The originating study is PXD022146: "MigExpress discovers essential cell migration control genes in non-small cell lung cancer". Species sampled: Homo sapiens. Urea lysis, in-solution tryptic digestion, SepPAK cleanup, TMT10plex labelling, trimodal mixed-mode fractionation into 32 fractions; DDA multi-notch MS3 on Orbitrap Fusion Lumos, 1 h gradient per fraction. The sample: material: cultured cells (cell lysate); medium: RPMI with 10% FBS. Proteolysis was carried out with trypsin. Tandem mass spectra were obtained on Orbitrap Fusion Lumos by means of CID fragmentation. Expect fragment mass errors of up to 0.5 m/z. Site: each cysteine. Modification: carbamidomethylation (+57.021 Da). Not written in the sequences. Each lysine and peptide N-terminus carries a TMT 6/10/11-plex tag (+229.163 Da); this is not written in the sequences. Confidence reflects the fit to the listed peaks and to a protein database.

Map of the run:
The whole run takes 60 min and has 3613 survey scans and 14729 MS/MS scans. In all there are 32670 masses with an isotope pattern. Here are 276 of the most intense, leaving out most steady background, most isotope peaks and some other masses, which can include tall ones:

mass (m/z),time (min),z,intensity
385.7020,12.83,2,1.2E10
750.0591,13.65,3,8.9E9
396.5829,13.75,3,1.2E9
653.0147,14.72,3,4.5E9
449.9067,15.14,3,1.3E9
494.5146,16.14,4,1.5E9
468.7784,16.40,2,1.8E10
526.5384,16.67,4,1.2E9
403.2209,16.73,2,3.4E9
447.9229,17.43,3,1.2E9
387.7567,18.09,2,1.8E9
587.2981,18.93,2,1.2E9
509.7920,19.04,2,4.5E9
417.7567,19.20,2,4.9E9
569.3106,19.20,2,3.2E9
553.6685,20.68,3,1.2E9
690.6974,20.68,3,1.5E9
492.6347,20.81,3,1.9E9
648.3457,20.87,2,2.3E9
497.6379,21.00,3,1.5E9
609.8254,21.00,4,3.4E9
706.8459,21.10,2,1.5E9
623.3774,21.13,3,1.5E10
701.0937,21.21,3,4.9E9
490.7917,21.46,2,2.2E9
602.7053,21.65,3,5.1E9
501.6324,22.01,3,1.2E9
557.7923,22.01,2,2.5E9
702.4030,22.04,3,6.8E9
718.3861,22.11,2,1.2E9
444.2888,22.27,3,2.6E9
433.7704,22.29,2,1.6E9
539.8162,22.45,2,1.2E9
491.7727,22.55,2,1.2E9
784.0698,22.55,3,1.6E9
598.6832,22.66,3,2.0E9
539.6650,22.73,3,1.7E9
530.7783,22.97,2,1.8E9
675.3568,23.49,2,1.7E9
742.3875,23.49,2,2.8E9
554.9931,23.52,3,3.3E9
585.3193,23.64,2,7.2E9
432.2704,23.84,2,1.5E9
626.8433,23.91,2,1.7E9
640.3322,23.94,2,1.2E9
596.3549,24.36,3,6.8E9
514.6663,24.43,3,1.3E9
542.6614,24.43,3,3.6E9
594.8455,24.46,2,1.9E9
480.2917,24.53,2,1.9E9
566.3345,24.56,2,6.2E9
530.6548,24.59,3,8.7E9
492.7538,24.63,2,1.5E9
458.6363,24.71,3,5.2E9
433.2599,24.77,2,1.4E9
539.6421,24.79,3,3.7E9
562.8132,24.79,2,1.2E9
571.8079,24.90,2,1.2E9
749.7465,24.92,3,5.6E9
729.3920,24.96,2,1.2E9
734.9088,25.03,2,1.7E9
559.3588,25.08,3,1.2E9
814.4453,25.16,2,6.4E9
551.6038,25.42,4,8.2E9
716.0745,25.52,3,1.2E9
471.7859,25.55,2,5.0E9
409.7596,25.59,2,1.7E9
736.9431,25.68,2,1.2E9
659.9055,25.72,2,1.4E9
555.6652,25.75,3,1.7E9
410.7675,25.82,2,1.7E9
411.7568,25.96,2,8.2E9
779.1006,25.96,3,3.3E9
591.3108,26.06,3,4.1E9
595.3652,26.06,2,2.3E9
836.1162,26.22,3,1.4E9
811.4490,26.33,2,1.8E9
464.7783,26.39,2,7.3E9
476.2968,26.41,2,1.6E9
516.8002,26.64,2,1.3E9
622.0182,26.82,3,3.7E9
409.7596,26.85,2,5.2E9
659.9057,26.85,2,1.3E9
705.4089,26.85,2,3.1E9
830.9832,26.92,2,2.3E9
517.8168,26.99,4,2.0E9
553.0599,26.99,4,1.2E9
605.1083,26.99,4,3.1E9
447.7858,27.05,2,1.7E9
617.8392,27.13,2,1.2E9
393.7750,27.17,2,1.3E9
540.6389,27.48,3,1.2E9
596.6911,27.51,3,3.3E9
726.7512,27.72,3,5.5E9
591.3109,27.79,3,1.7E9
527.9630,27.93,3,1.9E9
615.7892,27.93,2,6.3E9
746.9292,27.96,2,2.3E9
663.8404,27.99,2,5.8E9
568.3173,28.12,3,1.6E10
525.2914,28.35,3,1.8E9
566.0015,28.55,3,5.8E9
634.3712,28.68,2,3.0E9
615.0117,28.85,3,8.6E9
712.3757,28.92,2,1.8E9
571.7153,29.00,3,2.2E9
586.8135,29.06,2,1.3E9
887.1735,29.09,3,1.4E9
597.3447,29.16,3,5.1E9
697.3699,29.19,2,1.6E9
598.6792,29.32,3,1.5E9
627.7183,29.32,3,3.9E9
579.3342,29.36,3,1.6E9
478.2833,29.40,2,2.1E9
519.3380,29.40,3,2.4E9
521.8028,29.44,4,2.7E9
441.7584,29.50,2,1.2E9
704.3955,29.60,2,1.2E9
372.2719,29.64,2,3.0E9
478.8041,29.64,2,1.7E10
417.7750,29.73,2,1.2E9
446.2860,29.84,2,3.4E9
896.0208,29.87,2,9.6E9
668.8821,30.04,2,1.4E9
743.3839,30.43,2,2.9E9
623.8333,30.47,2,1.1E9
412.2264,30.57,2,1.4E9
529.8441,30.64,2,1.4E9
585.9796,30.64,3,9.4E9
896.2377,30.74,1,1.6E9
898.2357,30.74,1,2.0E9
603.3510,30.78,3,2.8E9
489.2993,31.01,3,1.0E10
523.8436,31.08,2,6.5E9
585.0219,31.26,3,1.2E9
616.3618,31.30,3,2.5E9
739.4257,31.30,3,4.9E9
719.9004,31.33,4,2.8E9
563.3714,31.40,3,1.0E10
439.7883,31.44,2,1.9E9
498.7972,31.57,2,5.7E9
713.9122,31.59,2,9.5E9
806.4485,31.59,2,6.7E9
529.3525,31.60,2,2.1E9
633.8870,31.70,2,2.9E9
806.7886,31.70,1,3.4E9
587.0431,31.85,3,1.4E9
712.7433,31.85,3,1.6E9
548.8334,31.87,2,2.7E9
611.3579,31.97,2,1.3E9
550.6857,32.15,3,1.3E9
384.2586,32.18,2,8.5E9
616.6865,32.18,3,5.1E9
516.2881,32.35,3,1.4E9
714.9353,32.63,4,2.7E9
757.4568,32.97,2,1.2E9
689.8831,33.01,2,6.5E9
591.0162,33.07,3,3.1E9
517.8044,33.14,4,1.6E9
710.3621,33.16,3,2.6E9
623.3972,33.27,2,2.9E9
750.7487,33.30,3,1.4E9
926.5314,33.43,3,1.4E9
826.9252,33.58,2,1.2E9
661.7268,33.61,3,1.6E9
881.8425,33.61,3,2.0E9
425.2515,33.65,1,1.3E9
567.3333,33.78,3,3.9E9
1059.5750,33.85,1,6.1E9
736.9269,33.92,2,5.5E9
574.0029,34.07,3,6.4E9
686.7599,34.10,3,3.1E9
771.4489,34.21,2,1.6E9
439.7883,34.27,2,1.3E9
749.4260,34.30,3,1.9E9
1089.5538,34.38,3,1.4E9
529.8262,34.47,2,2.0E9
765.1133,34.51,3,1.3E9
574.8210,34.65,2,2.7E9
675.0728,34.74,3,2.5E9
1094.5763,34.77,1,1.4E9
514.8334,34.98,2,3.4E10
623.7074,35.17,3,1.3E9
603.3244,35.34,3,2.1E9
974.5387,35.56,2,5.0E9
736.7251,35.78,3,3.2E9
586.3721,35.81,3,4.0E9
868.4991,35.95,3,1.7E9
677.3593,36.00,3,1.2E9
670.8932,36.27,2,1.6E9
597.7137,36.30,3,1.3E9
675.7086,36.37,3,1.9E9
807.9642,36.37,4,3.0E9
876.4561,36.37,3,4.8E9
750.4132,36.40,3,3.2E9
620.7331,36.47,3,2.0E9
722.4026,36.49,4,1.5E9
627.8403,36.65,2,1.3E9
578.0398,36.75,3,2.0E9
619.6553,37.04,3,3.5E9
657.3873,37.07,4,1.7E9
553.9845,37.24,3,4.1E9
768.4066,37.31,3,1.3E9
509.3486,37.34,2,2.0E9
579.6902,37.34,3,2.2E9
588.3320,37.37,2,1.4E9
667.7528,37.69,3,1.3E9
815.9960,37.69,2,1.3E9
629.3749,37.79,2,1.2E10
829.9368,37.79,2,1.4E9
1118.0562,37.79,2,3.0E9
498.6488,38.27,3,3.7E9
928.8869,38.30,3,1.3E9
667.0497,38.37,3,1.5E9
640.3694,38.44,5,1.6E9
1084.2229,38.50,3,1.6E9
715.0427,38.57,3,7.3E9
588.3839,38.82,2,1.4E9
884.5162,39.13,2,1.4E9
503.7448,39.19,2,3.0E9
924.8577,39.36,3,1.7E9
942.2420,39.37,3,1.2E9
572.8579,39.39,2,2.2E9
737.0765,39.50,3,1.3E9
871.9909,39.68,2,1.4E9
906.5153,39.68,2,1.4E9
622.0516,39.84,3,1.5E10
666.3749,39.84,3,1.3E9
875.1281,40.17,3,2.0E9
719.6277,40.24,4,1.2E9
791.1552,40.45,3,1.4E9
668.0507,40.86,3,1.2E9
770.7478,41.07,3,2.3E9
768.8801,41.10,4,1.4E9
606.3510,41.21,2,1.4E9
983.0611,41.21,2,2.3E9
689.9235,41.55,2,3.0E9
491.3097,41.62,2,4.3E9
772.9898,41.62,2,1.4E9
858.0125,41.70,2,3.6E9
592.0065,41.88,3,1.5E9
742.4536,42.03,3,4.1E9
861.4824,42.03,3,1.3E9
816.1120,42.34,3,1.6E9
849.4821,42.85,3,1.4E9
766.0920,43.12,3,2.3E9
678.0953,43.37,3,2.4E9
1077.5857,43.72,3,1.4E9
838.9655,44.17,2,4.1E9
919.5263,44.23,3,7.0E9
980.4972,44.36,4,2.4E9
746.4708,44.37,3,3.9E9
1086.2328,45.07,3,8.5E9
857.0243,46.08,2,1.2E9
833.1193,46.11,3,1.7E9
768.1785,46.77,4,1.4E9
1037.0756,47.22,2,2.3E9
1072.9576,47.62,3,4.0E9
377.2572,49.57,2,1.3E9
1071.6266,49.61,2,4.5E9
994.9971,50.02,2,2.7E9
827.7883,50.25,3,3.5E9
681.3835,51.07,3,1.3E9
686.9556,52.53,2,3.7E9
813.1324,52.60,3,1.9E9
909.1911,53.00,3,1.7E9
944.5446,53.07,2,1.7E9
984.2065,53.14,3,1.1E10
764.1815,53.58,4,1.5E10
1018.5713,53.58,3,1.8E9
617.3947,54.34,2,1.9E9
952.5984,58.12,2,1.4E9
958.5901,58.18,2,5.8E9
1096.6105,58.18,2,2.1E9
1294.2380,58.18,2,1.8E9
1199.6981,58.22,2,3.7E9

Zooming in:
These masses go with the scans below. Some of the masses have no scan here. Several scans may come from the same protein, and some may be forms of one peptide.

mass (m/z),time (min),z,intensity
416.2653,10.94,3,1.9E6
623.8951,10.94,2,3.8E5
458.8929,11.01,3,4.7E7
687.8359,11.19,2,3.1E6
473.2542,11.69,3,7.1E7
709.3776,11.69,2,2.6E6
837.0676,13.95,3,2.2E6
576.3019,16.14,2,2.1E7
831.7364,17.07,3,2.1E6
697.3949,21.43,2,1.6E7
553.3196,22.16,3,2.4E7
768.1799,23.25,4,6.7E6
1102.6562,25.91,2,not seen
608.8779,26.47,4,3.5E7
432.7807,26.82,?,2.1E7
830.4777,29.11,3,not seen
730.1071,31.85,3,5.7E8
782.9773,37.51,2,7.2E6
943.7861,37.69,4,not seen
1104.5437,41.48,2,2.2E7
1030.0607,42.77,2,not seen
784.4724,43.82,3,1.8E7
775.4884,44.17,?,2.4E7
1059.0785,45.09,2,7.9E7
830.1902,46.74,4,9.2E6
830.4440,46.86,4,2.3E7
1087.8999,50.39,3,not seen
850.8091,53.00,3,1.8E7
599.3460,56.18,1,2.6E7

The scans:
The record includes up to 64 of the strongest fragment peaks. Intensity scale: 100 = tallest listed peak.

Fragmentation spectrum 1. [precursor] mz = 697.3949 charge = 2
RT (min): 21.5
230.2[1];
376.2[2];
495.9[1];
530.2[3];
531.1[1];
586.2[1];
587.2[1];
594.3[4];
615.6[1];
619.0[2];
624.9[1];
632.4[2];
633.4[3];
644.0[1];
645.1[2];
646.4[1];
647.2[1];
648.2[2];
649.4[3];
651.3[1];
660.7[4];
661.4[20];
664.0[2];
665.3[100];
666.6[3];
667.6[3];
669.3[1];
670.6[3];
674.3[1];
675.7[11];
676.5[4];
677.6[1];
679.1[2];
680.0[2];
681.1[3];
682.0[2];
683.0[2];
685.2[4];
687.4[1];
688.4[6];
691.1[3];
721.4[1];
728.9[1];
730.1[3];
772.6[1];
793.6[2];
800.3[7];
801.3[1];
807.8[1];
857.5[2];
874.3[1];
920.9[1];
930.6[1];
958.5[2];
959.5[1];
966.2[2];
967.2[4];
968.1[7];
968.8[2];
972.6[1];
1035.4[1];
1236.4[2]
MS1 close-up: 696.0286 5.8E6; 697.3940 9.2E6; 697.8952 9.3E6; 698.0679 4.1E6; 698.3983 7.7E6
Peak annotations:
* 594.3 = y3+ +M(+15.99)AK
* 685.2 = b5+
* 800.3 = b6+ +D
* 688.4 = prec-H2O++
* 801.3 = b6+ isotope
Top hit: EGGLVDM(+15.99)AK (confidence 90%)
From: Biorientation of chromosomes in cell division protein 1-like 1 (BOD1L1, Q8NFC6)

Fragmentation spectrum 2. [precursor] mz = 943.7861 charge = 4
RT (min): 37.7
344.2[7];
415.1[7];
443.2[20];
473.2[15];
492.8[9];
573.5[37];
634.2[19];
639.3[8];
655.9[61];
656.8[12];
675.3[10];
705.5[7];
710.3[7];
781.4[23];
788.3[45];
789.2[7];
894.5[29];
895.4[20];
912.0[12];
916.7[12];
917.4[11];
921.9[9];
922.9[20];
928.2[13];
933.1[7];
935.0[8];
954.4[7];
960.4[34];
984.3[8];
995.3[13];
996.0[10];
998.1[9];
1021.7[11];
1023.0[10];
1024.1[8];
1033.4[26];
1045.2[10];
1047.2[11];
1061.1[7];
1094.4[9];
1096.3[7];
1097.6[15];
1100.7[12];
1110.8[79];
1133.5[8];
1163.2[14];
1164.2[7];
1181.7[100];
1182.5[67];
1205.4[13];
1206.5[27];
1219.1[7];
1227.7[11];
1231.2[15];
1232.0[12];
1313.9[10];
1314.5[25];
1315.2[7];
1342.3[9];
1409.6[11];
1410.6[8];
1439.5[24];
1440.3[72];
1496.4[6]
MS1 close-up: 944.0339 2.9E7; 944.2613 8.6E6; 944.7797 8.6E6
Peak annotations:
* 473.2 = y2+ +PK
* 675.3 = y4+ +TT
* 788.3 = y5+ +I
* 573.5 = y6++ +K
* 1047.2 = y14++
* 1097.6 = y15++ +T
* 1163.2 = y16++ +M
* 960.4 = y21+++
* 1496.4 = y22++ +L
* 998.1 = y22+++
* 1021.7 = y23+++ +A
* 1045.2 = y24+++ +A
* 1110.8 = y26+++ +PV
* 344.2 = b1+ +N
* 443.2 = b2+ +V
* 639.3 = b4+ +PV
* 710.3 = b5+ +A
* 781.4 = b6+ +A
* 894.5 = b7+ +L
* 1314.5 = b22++
* 1033.4 = b24+++ +KI
* 1100.7 = b26+++ +TT
* 415.1 = a2+
* 789.2 = y5+ isotope
* 895.4 = b7+ isotope
Top hit: NVPVAALPVTQQMTEMSISREDKITTPK (confidence 99%)
From: AN1-type zinc finger protein 5 (ZFAND5, O76080)

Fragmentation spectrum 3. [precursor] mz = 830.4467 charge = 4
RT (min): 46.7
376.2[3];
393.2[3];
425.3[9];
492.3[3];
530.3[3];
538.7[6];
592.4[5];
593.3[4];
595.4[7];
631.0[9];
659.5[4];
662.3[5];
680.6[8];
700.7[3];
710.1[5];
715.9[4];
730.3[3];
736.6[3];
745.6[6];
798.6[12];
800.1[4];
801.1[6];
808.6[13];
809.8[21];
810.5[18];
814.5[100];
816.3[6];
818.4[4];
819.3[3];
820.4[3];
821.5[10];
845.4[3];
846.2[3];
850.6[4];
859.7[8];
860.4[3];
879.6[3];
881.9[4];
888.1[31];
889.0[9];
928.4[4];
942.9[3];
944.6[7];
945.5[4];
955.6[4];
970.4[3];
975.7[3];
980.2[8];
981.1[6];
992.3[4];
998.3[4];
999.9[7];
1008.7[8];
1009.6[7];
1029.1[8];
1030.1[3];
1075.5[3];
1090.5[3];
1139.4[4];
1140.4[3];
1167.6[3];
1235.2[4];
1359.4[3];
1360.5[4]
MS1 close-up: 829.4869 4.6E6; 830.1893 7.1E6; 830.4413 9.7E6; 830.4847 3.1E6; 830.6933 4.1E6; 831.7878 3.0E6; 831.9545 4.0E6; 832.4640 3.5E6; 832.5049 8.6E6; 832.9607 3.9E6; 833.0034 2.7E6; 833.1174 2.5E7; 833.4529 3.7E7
Peak annotations:
* 393.2 = y3+ +AFR
* 492.3 = y4+ +V
* 730.3 = y6+ +HT
* 845.4 = y7+ +D
* 1235.2 = y23++
* 425.3 = b3++ +FKD
* 631.0 = b7++
* 809.8 = b11++
* 859.7 = b12++ +V
* 888.1 = b13++ +G
* 980.2 = b15++ +LA
* 1008.7 = b16++ +G
* 376.2 = y3-NH3+
* 821.5 = a3+
Top hit: FKDLNLAGTAEVGLAGYFM(+15.99)DHTVAFR as its M+1 isotope (confidence 99%)
From: Serine--tRNA ligase, mitochondrial (SARS2, Q9NP81)

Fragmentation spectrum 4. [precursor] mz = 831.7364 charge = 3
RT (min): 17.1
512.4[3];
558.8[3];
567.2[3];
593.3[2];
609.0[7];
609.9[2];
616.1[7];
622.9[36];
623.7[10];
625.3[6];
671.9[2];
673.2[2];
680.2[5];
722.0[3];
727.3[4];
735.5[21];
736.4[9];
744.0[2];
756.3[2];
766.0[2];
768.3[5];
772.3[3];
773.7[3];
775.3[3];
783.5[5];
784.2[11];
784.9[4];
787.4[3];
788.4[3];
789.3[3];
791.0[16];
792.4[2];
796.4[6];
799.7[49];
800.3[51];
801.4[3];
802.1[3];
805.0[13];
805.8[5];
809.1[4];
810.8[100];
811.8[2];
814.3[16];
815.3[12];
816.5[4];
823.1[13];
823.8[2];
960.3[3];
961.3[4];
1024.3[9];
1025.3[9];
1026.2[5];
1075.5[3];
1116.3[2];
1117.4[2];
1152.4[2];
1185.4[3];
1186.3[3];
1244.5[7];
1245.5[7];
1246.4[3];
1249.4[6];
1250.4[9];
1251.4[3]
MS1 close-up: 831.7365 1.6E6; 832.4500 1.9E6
Peak annotations:
* 567.2 = y5+
* 727.3 = y6+ +C
* 1024.3 = y9+ +PSL
* 1152.4 = y10+ +Q
* 1249.4 = y11+ +P
* 625.3 = y11++
* 673.2 = b4+
* 1116.3 = b9+
* 1244.5 = b10+ +Q
* 622.9 = b10++
* 735.5 = b12++ +PQ
* 784.2 = b13++ +P
* 823.1 = y7-NH3+
Top hit: DRTAPSAGMQPQPSLCSSAM(+15.99)R (confidence 90%)
From: Calcium/calmodulin-dependent protein kinase type II subunit gamma (CAMK2G, Q13555)

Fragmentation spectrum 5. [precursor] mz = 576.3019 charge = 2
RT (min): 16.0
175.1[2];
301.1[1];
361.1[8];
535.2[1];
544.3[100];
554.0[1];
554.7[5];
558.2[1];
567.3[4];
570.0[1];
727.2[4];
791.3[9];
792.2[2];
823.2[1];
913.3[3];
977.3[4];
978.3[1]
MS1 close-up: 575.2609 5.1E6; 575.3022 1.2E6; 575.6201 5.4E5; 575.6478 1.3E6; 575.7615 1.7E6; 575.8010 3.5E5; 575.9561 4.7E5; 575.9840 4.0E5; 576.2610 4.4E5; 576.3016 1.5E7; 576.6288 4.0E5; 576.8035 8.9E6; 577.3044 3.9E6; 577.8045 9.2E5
Peak annotations:
* 175.1 = y1+ +R
* 361.1 = y3+ +AD
* 791.3 = b5+
* 977.3 = b7+ +AD
* 301.1 = a1+
* 567.3 = prec-H2O++
* 792.2 = b5+ isotope
* 978.3 = b7+ isotope
Top hit: VM(+15.99)VTDADR (confidence 90%)
From: General transcription factor II-I (GTF2I, P78347)

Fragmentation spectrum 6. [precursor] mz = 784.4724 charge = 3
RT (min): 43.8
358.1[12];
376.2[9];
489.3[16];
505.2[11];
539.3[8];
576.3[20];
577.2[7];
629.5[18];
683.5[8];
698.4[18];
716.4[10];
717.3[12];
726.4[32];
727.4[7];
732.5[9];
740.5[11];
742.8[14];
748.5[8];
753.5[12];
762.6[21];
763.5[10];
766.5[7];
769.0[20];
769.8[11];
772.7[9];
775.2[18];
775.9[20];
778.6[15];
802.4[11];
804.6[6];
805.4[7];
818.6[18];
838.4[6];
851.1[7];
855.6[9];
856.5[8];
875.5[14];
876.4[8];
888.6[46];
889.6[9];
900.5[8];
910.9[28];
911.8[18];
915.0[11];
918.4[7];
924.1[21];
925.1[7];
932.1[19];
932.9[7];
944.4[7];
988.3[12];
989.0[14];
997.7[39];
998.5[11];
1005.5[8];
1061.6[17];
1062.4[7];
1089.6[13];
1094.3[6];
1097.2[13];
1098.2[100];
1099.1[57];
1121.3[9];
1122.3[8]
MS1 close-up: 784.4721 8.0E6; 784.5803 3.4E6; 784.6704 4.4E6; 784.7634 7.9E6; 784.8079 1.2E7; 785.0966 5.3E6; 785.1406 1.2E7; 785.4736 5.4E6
Peak annotations:
* 376.2 = y1+ +K
* 489.3 = y2+ +L
* 716.4 = y4+ +NI
* 900.5 = y6+ +IA
* 629.5 = y7++ +K
* 775.9 = y9++ +YE
* 888.6 = y11++ +PE
* 924.1 = y12++ +A
* 997.7 = y13++ +F
* 358.1 = b1+ +Q
* 505.2 = b2+ +F
* 576.3 = b3+ +A
* 802.4 = b5+ +PE
* 726.4 = b8++ +YEK
* 818.6 = b10++ +IA
* 875.5 = b11++ +N
* 932.1 = b12++ +I
* 698.4 = y4-H2O+
* 766.5 = y9-H2O++
* 778.6 = prec-H2O+++
* 577.2 = b3+ isotope
Top hit: QFAPEYEKIANILK (confidence 99%)
From: Protein disulfide-isomerase A4 (PDIA4, P13667)

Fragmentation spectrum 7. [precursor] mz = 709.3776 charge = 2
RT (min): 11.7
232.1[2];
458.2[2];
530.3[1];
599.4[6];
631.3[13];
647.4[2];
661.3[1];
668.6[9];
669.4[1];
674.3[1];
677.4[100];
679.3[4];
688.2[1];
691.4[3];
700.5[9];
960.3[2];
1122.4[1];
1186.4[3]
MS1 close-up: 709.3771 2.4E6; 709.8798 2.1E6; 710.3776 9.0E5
Peak annotations:
* 232.1 = y2+ +GR
* 458.2 = y4+ +PE
* 691.4 = b4+
* 1186.4 = b8+
* 674.3 = b4-NH3+
* 700.5 = prec-H2O++
Top hit: EM(+15.99)ANLRPEGR (confidence 90%)
From: Rab3 GTPase-activating protein catalytic subunit (RAB3GAP1, Q15042)

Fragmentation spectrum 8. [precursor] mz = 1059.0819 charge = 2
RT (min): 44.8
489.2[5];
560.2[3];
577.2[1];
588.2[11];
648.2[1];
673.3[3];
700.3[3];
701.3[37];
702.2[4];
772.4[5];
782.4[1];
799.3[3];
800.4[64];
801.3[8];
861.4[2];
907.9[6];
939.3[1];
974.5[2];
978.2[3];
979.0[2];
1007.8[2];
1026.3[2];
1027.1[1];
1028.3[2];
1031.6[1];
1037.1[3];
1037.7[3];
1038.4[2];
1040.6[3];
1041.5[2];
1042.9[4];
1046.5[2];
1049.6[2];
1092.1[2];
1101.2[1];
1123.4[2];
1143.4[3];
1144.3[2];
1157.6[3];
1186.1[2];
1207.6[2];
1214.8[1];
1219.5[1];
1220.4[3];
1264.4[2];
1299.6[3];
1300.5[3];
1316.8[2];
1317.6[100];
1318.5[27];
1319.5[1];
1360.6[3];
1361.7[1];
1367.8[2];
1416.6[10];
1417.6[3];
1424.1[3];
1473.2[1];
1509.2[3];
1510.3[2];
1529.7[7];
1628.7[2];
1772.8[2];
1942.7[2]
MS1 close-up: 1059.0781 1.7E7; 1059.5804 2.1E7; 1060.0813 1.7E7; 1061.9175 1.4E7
Peak annotations:
* 939.3 = y8+
* 1220.4 = y11+ +PAL
* 1317.6 = y12+ +P
* 1416.6 = y13+ +V
* 1529.7 = y14+ +L
* 489.2 = b3+ +DGS
* 588.2 = b4+ +V
* 701.3 = b5+ +L
* 800.4 = b6+ +V
* 1299.6 = y12-H2O+
* 1300.5 = y12-NH3+
* 782.4 = b6-H2O+
* 560.2 = a4+
* 673.3 = a5+
* 772.4 = a6+
* 702.2 = b5+ isotope
* 801.3 = b6+ isotope
* 1318.5 = y12+ isotope
* 1417.6 = y13+ isotope
Top hit: DGSVLVPPALQSYLGTDR (confidence 99%)
From: Serine--tRNA ligase, mitochondrial (SARS2, Q9NP81)

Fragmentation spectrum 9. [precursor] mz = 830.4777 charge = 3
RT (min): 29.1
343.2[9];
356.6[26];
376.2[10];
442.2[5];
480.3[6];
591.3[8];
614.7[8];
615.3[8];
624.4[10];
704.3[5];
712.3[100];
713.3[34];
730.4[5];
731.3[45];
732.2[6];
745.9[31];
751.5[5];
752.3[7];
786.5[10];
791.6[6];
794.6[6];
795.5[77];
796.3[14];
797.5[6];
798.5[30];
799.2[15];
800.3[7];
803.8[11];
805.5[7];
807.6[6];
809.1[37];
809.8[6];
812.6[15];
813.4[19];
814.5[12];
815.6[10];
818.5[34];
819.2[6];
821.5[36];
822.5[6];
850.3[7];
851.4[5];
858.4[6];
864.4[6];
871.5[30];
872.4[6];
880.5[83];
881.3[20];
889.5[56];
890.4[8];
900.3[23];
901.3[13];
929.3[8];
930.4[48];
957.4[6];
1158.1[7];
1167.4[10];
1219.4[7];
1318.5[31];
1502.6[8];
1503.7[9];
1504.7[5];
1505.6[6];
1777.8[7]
Peak annotations:
* 376.2 = y1+ +K
* 615.3 = y4+ +PAA
* 712.3 = y5+ +P
* 356.6 = y5++
* 813.4 = y6+ +T
* 900.3 = y7+ +S
* 871.5 = y15++
* 343.2 = b1+ +L
* 850.3 = b6+
* 624.4 = b10++
* 745.9 = b12++ +DQ
* 795.5 = b13++ +V
* 1777.8 = b15+ +ST
* 889.5 = b15++
* 731.3 = b5-H2O+
* 786.5 = b13-H2O++
* 880.5 = b15-H2O++
* 713.3 = y5+ isotope
* 732.2 = b5-H2O+ isotope
* 814.5 = y6+ isotope
* 901.3 = y7+ isotope
Top hit: LGLHVTPSNVDQVSTPPAAK (confidence 99%)
From: Bromodomain adjacent to zinc finger domain protein 1A (BAZ1A, Q9NRL2)

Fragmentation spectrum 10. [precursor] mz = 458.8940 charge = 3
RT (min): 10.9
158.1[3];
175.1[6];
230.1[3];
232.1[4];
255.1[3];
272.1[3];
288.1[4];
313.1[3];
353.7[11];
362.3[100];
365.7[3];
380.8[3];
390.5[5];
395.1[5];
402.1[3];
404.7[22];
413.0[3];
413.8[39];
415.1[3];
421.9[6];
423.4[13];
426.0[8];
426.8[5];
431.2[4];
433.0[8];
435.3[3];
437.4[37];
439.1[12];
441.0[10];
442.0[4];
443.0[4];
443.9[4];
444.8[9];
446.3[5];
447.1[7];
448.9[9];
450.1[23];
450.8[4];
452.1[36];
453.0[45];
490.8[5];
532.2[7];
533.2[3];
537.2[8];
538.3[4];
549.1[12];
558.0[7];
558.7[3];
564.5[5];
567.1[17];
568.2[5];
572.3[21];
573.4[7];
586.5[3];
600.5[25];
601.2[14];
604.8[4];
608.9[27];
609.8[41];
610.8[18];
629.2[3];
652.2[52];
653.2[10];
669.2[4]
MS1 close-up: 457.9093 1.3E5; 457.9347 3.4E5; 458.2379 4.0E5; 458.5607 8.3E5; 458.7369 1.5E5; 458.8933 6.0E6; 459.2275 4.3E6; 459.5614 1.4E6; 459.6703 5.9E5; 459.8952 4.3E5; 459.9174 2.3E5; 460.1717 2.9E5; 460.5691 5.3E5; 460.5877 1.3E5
Peak annotations:
* 175.1 = y1+ +R
* 232.1 = y2+ +G
* 395.1 = y3+ +Y
* 452.1 = y4+ +G
* 567.1 = y5+ +D
* 362.3 = y6++ +R
* 450.1 = b2+ +GY
* 537.2 = b3+ +S
* 652.2 = b4+ +D
* 404.7 = b5++ +R
* 572.3 = b8++ +DGY
* 600.5 = b9++ +G
* 453.0 = prec-H2O+++
* 568.2 = y5+ isotope
* 653.2 = b4+ isotope
Top hit: GYSDRDGYGR (confidence 99%)
From: RNA-binding motif protein, X chromosome (RBMX, P38159)

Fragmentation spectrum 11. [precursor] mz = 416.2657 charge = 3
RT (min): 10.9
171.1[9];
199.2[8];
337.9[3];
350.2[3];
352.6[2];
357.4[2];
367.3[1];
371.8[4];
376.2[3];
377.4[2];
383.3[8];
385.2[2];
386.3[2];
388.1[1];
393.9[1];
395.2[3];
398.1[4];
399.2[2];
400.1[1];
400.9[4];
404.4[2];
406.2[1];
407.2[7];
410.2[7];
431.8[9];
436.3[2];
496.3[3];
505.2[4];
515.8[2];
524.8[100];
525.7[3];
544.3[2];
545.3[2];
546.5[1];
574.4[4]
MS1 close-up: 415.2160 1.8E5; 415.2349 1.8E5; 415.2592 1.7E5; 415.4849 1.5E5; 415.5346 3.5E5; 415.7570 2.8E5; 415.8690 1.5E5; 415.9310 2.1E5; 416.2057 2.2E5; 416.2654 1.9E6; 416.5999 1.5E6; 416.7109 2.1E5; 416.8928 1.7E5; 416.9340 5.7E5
Peak annotations:
* 376.2 = y1+ +K
* 505.2 = y2+ +E
* 371.8 = b6++
* 436.3 = b7++ +E
Top hit: TAIGAVEK (confidence 90%)
From: Transmembrane and coiled-coil domain-containing protein 3 (TMCO3, Q6UWJ1)

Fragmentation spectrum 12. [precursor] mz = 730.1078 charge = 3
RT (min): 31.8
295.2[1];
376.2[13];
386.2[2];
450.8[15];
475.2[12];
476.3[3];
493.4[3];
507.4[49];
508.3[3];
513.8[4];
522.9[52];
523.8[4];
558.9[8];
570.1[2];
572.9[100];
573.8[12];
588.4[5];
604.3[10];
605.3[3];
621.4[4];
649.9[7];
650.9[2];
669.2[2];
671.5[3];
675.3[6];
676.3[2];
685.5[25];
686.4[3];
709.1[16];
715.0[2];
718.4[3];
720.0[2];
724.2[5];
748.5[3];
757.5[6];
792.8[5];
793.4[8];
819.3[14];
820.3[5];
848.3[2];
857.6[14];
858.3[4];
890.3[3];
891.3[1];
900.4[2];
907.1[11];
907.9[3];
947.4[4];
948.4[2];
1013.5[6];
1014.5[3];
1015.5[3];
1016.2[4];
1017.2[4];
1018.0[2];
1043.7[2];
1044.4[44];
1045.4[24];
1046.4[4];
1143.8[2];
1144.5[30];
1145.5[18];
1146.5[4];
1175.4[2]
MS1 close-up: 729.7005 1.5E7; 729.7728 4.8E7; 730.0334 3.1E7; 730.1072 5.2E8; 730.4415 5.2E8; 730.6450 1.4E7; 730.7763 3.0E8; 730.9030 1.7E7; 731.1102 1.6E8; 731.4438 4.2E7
Peak annotations:
* 376.2 = y1+ +K
* 475.2 = y2+ +V
* 604.3 = y3+ +E
* 675.3 = y4+ +A
* 819.3 = y6+ +SG
* 890.3 = y7+ +A
* 947.4 = y8+ +G
* 1044.4 = y9+ +P
* 522.9 = y9++
* 1175.4 = y10+ +M
* 588.4 = y10++
* 709.1 = y12++ +EL
* 900.4 = b4+
* 450.8 = b4++
* 1013.5 = b5+ +L
* 507.4 = b5++
* 1144.5 = b6+ +M
* 572.9 = b6++
* 621.4 = b7++ +P
* 649.9 = b8++ +G
* 685.5 = b9++ +A
* 757.5 = b11++ +SG
* 857.6 = b13++ +AE
* 907.1 = b14++ +V
* 476.3 = y2+ isotope
* 605.3 = y3+ isotope
* 820.3 = y6+ isotope
* 891.3 = y7+ isotope
* 948.4 = y8+ isotope
* 1014.5 = b5+ isotope
* 1045.4 = y9+ isotope
* 1145.5 = b6+ isotope
Top hit: KIAELMPGASGAEVK (confidence 99%)
From: 26S proteasome regulatory subunit 8 (PSMC5, P62195)

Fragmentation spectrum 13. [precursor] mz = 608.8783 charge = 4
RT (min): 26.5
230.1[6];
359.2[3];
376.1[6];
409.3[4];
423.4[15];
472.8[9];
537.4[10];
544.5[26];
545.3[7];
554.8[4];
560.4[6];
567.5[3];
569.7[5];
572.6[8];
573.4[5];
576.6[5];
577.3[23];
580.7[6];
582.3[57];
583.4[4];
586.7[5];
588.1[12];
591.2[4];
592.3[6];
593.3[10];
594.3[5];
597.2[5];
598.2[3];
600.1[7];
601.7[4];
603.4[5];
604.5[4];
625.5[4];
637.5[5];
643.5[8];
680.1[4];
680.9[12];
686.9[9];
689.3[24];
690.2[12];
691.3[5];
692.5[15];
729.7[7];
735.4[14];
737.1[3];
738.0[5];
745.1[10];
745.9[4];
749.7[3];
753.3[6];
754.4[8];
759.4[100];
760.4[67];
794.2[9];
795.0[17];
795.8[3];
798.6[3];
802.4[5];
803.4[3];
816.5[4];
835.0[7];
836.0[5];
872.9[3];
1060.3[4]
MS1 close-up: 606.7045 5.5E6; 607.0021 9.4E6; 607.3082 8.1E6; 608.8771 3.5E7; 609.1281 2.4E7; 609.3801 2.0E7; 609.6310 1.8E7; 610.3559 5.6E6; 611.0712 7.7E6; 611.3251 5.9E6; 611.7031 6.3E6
Peak annotations:
* 376.1 = y1+ +K
* 592.3 = y3+ +SE
* 689.3 = y4+ +P
* 802.4 = y5+ +L
* 745.1 = y9++
* 692.5 = y12+++ +KEV
* 423.4 = b3++ +EKE
* 472.8 = b4++ +V
* 537.4 = b5++ +E
* 544.5 = b8+++ +SLK
* 582.3 = b9+++ +L
* 690.2 = y4+ isotope
* 803.4 = y5+ isotope
Top hit: EKEVESLKLPSEK (confidence 99%)
From: Biorientation of chromosomes in cell division protein 1-like 1 (BOD1L1, Q8NFC6)

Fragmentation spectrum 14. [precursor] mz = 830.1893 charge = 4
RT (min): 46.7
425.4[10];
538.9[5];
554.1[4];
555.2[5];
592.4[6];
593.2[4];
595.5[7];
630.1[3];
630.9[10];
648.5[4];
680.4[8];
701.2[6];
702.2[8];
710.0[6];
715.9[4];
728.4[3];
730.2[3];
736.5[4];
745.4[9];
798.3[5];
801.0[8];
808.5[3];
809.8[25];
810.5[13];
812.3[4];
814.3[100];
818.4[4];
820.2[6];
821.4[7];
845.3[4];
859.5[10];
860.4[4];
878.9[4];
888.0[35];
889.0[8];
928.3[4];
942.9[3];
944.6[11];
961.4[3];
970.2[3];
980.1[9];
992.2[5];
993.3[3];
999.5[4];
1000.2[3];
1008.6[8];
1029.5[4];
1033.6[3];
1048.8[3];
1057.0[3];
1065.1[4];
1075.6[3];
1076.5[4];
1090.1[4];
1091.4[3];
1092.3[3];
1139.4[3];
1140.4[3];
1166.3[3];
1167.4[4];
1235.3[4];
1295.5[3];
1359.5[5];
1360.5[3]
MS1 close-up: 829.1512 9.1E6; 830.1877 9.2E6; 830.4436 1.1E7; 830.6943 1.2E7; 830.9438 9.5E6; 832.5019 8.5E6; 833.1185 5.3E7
Peak annotations:
* 845.3 = y7+
* 1359.5 = y11+
* 1029.5 = y19++
* 1065.1 = y20++ +A
* 1235.3 = y23++ +LNL
* 425.4 = b3++ +FKD
* 1076.5 = b5+ +LN
* 630.9 = b7++ +LA
* 745.4 = b10++ +GTA
* 809.8 = b11++ +E
* 859.5 = b12++ +V
* 888.0 = b13++ +G
* 980.1 = b15++ +LA
* 1008.6 = b16++ +G
* 1090.1 = b17++ +Y
* 944.6 = b14++ or b4-H2O+
* 1360.5 = y11+ isotope
Top hit: FKDLNLAGTAEVGLAGYFM(+15.99)DHTVAFR (confidence 90%)
From: Serine--tRNA ligase, mitochondrial (SARS2, Q9NP81)

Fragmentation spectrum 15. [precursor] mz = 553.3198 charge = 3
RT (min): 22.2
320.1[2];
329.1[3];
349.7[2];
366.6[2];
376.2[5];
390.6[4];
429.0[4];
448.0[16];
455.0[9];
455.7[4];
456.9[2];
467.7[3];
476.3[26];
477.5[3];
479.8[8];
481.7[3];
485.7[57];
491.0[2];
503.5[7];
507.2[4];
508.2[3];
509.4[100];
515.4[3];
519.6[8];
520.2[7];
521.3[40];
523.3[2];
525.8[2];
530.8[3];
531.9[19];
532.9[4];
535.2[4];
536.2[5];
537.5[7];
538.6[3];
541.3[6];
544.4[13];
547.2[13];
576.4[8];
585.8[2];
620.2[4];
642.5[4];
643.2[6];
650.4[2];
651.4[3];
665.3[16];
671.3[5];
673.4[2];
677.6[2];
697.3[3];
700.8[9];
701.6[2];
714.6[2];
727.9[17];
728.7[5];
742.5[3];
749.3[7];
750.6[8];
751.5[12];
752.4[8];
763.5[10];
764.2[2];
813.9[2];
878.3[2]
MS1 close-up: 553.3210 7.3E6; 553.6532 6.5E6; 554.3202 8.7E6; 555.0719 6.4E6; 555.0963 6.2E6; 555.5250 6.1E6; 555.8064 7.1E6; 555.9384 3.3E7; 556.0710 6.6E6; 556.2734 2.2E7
Peak annotations: no assignments
Top hit: no confident match

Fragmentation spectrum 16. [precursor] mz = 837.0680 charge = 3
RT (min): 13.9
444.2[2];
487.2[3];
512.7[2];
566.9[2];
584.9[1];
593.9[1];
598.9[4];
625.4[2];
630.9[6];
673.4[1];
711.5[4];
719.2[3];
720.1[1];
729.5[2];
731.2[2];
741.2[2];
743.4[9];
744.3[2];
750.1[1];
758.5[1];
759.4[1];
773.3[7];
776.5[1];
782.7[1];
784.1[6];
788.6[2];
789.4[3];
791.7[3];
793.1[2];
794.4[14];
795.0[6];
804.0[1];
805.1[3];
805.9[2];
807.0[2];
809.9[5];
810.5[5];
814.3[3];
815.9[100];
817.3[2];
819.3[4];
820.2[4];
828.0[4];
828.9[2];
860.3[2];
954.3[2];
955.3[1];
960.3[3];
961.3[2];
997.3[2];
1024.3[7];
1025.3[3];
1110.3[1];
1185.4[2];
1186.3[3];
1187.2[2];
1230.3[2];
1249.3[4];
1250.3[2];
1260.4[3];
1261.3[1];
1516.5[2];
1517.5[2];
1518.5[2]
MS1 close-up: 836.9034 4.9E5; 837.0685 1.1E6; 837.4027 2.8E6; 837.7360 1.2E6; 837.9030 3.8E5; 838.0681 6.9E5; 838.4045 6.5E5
Compared with scan 4, the neutral mass is about 15.99 Da heavier. Recurring here: that scan's y9+, y11+ and y11++. Shifted by that mass, divided by the ion's charge: that scan's b10+ to 1260.4, b10++ to 630.9, b12++ to 743.4.
Peak annotations:
* 1024.3 = y9+
* 1249.3 = y11+ +PQ
* 625.4 = y11++
* 1260.4 = b10+
* 630.9 = b10++
* 743.4 = b12++ +PQ
* 1025.3 = y9+ isotope
* 1250.3 = y11+ isotope
* 1261.3 = b10+ isotope
Top hit: DRTAPSAGM(+15.99)QPQPSLCSSAM(+15.99)R (confidence 90%)
From: Calcium/calmodulin-dependent protein kinase type II subunit gamma (CAMK2G, Q13555)

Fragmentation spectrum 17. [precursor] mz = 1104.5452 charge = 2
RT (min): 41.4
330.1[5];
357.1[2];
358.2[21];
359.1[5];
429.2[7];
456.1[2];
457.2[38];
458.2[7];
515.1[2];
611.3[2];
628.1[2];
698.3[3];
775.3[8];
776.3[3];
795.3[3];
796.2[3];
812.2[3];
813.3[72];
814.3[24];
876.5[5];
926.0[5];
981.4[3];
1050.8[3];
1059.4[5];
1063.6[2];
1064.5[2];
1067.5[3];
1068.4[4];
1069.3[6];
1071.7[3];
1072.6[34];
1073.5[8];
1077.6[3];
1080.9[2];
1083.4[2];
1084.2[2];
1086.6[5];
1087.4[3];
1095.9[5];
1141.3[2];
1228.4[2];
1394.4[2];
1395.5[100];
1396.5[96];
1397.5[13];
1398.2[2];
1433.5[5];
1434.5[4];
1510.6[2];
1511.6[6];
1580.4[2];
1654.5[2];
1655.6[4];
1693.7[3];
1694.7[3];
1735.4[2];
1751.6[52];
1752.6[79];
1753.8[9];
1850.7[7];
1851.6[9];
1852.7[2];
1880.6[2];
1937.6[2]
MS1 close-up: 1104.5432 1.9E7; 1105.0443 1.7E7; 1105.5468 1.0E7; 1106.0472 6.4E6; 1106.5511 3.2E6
Peak annotations:
* 515.1 = y4+
* 775.3 = y6+ +FL
* 1067.5 = y8+ +YE
* 1395.5 = y11+ +PAC
* 1510.6 = y12+ +D
* 1751.6 = y15+ +PGS
* 876.5 = y15++
* 1850.7 = y16+ +V
* 926.0 = y16++
* 358.2 = b1+ +Q
* 457.2 = b2+ +V
* 698.3 = b5+ +PGS
* 813.3 = b6+ +D
* 981.4 = b8+ +PA
* 1433.5 = b11+ +CYE
* 1693.7 = b13+ +FL
* 795.3 = b6-H2O+
* 796.2 = b6-NH3+
* 330.1 = a1+
* 429.2 = a2+
* 359.1 = b1+ isotope
* 458.2 = b2+ isotope
* 776.3 = y6+ isotope
* 814.3 = b6+ isotope
* 1396.5 = y11+ isotope
* 1434.5 = b11+ isotope
* 1694.7 = b13+ isotope
Top hit: QVPGSDPACYEFLWGPR (confidence 99%)
From: Melanoma-associated antigen 2 (MAGEA2, P43356) (or a close relative)

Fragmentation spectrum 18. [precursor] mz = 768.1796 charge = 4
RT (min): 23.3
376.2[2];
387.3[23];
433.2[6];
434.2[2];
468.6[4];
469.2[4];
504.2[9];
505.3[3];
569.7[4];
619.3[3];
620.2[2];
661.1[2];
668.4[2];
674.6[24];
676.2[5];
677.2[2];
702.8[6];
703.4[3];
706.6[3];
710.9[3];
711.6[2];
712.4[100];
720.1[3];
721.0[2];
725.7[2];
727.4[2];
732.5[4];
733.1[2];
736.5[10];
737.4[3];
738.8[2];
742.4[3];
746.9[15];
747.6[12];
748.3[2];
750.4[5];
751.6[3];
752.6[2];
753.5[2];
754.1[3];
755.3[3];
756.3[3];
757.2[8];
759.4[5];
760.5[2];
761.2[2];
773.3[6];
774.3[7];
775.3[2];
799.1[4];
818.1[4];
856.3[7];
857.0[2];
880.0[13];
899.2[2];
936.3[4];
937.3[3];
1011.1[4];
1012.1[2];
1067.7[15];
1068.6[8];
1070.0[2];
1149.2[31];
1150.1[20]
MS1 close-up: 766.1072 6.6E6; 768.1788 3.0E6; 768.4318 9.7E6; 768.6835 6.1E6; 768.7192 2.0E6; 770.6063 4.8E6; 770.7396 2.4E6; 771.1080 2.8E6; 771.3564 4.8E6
Peak annotations:
* 376.2 = y1+ +K
* 433.2 = y2+ +G
* 504.2 = y3+ +A
* 619.3 = y4+ +D
* 676.2 = y5+ +G
* 773.3 = y6+ +P
* 387.3 = y6++
* 936.3 = y7+ +Y
* 1011.1 = b13++
* 674.6 = b13+++
* 1067.7 = b14++ +I
* 712.4 = b14+++
* 1149.2 = b15++ +Y
* 880.0 = b19+++
* 756.3 = y6-NH3+
* 434.2 = y2+ isotope
* 505.3 = y3+ isotope
* 677.2 = y5+ isotope
Top hit: DEGKKTSASDVTNIYPGDAGK (confidence 99%)
From: Rab3 GTPase-activating protein catalytic subunit (RAB3GAP1, Q15042)

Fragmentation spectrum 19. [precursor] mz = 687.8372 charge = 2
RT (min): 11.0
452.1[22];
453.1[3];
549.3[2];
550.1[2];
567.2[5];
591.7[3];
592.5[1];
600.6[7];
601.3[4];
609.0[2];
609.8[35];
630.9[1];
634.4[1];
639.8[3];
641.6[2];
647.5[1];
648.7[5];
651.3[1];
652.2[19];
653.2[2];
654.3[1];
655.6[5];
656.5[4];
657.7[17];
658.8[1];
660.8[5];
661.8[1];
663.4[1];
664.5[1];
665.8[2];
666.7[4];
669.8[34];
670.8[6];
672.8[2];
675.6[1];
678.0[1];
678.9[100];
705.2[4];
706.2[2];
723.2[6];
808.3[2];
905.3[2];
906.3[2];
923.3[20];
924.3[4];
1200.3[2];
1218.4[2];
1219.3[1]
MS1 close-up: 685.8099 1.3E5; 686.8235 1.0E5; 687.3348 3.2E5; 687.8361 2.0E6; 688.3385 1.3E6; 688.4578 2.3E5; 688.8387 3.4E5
Same neutral mass as scan 10, at another charge and at about the same time. Recurring here: scan 10's b4+, y4+ and y5+.
Peak annotations:
* 452.1 = y4+
* 567.2 = y5+ +D
* 723.2 = y6+ +R
* 652.2 = b4+
* 923.3 = b6+ +RD
* 705.2 = y6-H2O+
* 905.3 = b6-H2O+
* 678.9 = prec-H2O++
* 453.1 = y4+ isotope
* 653.2 = b4+ isotope
* 924.3 = b6+ isotope
Top hit: GYSDRDGYGR (confidence 90%)
From: RNA-binding motif protein, X chromosome (RBMX, P38159)

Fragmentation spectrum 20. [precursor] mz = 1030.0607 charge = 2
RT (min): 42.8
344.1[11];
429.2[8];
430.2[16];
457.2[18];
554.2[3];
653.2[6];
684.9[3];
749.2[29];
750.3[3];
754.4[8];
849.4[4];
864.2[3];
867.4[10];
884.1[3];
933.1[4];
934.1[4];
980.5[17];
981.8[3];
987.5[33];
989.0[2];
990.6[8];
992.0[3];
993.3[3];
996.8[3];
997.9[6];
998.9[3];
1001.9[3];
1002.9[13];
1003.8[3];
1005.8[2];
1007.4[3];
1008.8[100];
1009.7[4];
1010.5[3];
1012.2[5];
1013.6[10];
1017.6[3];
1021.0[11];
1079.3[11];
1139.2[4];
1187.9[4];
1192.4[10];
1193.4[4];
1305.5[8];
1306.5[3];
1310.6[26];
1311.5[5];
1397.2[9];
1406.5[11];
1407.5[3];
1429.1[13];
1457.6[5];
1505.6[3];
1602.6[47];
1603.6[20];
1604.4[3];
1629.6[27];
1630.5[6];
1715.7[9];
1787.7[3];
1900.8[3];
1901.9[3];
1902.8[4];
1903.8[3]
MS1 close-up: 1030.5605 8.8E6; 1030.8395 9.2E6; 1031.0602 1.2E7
Peak annotations:
* 430.2 = y4+
* 749.2 = y7+ +FGD
* 864.2 = y8+ +D
* 1079.3 = y10+ +SQ
* 1192.4 = y11+ +I
* 1305.5 = y12+ +I
* 1406.5 = y13+ +T
* 1505.6 = y14+ +V
* 1602.6 = y15+ +P
* 1715.7 = y16+ +L
* 344.1 = b1+ +N
* 457.2 = b2+ +L
* 554.2 = b3+ +P
* 653.2 = b4+ +V
* 754.4 = b5+ +T
* 867.4 = b6+ +I
* 980.5 = b7+ +I
* 1310.6 = b10+ +SQD
* 1457.6 = b11+ +F
* 1629.6 = b13+ +GD
* 1787.7 = b15+ +AS
* 849.4 = b6-H2O+
* 429.2 = a2+
* 1021.0 = prec-H2O++
* 750.3 = y7+ isotope
* 1193.4 = y11+ isotope
* 1306.5 = y12+ isotope
* 1311.5 = b10+ isotope
* 1407.5 = y13+ isotope
* 1603.6 = y15+ isotope
* 1630.5 = b13+ isotope
Top hit: NLPVTIISQDFGDASPR (confidence 99%)
From: Caspase recruitment domain-containing protein 11 (CARD11, Q9BXL7)

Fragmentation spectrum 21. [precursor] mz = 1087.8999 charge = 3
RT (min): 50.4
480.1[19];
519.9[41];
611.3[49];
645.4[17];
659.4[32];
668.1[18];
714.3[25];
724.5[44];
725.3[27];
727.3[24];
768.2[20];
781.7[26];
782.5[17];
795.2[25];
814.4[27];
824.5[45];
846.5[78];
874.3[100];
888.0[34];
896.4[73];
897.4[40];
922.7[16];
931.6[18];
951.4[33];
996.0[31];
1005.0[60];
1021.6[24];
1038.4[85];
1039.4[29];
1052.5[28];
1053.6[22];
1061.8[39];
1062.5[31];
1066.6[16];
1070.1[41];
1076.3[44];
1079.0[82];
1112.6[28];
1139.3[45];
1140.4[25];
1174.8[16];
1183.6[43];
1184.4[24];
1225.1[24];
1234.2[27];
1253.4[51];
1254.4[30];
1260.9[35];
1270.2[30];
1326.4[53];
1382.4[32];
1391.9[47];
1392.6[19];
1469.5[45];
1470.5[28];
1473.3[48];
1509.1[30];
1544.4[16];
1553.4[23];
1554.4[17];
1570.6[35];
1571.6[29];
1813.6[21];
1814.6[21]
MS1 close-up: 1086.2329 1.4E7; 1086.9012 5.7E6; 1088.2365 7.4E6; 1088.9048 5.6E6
Peak annotations:
* 480.1 = y4+
* 611.3 = y5+ +M
* 795.2 = y7+ +AL
* 896.4 = y8+ +T
* 1139.3 = y10+ +GW
* 1253.4 = y11+ +N
* 1382.4 = y12+ +E
* 1469.5 = y13+ +S
* 1570.6 = y14+ +T
* 1813.6 = y16+ +NE
* 1112.6 = y20++
* 727.3 = b5+
* 814.4 = b6+ +S
* 951.4 = b7+ +H
* 1038.4 = b8+ +S
* 519.9 = b8++
* 668.1 = b11++ +PSL
* 781.7 = b13++ +LN
* 846.5 = b14++ +E
* 1005.0 = b17++ +TSE
* 1061.8 = b18++ +N
* 1183.6 = b20++ +GW
* 1234.2 = b21++ +T
* 1326.4 = b23++ +AL
* 1391.9 = b24++ +M
* 1473.3 = b25++ +Y
* 1509.1 = b26++ +A
* 1544.4 = b27++ +A
* 888.0 = b15-H2O++
* 931.6 = b16-H2O++
* 996.0 = b17-H2O++
* 724.5 = y6+ or b12++
* 1174.8 = b20-H2O++ or b20-NH3++
* 1225.1 = b21-H2O++ or y22++
* 897.4 = y8+ isotope
* 1039.4 = b8+ isotope
* 1140.4 = y10+ isotope
* 1254.4 = y11+ isotope
* 1470.5 = y13+ isotope
* 1571.6 = y14+ isotope
* 1814.6 = y16+ isotope
Top hit: LTGILSHSPSLLNETSENGWTALMYAAR (confidence 99%)
From: NAD-capped RNA hydrolase NUDT12 (NUDT12, Q9BQG2)

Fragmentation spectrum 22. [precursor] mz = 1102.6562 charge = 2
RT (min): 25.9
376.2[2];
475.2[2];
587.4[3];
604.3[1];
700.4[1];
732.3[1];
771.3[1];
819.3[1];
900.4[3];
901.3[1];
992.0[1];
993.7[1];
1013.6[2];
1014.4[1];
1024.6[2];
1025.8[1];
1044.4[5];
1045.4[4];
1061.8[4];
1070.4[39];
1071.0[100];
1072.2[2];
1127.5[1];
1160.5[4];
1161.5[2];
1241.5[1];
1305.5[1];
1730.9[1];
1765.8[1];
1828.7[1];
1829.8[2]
Against scan 12, this peptide measures about 16.00 Da heavier. Shared peaks include that scan's b4+, b5+, y1+, y3+, y6+ and y9+. Shifted by that mass: scan 12's b6+ to 1160.5.
Peak annotations:
* 376.2 = y1+ +K
* 604.3 = y3+ +EV
* 732.3 = y5+ +GA
* 819.3 = y6+ +S
* 1044.4 = y9+ +PGA
* 900.4 = b4+
* 1013.6 = b5+ +L
* 1160.5 = b6+ +M(+15.99)
* 901.3 = b4+ isotope
* 1014.4 = b5+ isotope
* 1161.5 = b6+ isotope
Top hit: KIAELM(+15.99)PGASGAEVK (confidence 90%)
From: 26S proteasome regulatory subunit 8 (PSMC5, P62195)

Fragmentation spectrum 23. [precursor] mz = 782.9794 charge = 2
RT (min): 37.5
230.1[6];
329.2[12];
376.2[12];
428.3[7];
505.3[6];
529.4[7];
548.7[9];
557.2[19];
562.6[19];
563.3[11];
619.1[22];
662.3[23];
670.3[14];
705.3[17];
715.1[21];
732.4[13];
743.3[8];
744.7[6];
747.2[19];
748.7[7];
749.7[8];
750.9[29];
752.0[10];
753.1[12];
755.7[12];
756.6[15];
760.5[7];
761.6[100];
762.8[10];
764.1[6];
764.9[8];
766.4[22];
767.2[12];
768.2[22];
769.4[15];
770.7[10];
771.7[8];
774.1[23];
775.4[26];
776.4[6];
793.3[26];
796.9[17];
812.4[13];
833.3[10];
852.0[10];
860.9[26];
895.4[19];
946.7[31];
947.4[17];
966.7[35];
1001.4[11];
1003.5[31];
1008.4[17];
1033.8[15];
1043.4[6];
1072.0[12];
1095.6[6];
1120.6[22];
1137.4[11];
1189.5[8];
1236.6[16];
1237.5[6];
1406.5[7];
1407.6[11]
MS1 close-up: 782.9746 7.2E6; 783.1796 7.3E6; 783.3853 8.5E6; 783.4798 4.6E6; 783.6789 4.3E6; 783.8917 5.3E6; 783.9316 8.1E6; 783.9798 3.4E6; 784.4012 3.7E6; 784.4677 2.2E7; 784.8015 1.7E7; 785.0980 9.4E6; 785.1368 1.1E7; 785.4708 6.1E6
Peak annotations:
* 376.2 = y1+ +K
* 505.3 = y2+ +E
* 732.4 = y4+ +LN
* 895.4 = y5+ +Y
* 1008.4 = y6+ +L
* 1137.4 = y7+ +E
* 1236.6 = y8+ +V
* 329.2 = b1+ +V
* 428.3 = b2+ +V
* 557.2 = b3+ +E
* 670.3 = b4+ +L
* 833.3 = b5+ +Y
* 1189.5 = b8+ +LNE
* 1043.4 = b7-NH3+
* 529.4 = a3+
* 619.1 = y3+ or y8++
* 774.1 = prec-H2O++
* 1237.5 = y8+ isotope
Top hit: VVELYLNEK (confidence 90%)
From: Paired amphipathic helix protein Sin3b (SIN3B, O75182)

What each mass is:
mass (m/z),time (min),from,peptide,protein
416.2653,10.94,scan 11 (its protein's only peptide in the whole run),TAIGAVEK,TMCO3 (rests on one peptide)
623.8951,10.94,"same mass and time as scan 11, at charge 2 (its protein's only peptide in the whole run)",TAIGAVEK,TMCO3 (rests on one peptide)
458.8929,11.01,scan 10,GYSDRDGYGR,RBMX
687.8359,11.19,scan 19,GYSDRDGYGR,RBMX
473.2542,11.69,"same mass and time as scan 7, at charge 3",EM(+15.99)ANLRPEGR,RAB3GAP1
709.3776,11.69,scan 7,EM(+15.99)ANLRPEGR,RAB3GAP1
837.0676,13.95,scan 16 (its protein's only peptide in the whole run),DRTAPSAGM(+15.99)QPQPSLCSSAM(+15.99)R,CAMK2G (rests on one peptide)
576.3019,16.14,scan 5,VM(+15.99)VTDADR,GTF2I
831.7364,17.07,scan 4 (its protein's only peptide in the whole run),DRTAPSAGMQPQPSLCSSAM(+15.99)R,CAMK2G (rests on one peptide)
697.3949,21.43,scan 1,EGGLVDM(+15.99)AK,BOD1L1
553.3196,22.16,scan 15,no label,-
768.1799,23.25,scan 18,DEGKKTSASDVTNIYPGDAGK,RAB3GAP1
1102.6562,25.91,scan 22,KIAELM(+15.99)PGASGAEVK,PSMC5
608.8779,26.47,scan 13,EKEVESLKLPSEK,BOD1L1
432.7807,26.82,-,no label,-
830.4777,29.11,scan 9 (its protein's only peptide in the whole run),LGLHVTPSNVDQVSTPPAAK,BAZ1A (rests on one peptide)
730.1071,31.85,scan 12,KIAELMPGASGAEVK,PSMC5
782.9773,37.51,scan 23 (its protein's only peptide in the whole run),VVELYLNEK,SIN3B (rests on one peptide)
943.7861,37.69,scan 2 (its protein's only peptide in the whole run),NVPVAALPVTQQMTEMSISREDKITTPK,ZFAND5 (rests on one peptide)
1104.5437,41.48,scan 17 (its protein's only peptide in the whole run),QVPGSDPACYEFLWGPR,MAGEA2 (or a close relative) (rests on one peptide)
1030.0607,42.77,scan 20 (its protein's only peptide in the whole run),NLPVTIISQDFGDASPR,CARD11 (rests on one peptide)
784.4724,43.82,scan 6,QFAPEYEKIANILK,PDIA4
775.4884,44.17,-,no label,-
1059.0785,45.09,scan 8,DGSVLVPPALQSYLGTDR,SARS2
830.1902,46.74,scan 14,FKDLNLAGTAEVGLAGYFM(+15.99)DHTVAFR,SARS2
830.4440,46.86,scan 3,FKDLNLAGTAEVGLAGYFM(+15.99)DHTVAFR as its M+1 isotope,SARS2
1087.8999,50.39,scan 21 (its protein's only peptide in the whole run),LTGILSHSPSLLNETSENGWTALMYAAR,NUDT12 (rests on one peptide)
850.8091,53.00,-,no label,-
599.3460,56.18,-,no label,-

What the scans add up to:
- Scans 1 and 13: 2 peptides of Biorientation of chromosomes in cell division protein 1-like 1 (BOD1L1, Q8NFC6). These scans cover residues 366-378 and 1403-1411 of its 3051 residues.
- Scans 3, 8 and 14: 2 peptides of Serine--tRNA ligase, mitochondrial (SARS2, Q9NP81). These scans cover residues 291-316 and 472-489 of its 518 residues.
- Scans 7 and 18: 2 peptides of Rab3 GTPase-activating protein catalytic subunit (RAB3GAP1, Q15042). These scans cover residues 531-551 and 610-619 of its 981 residues.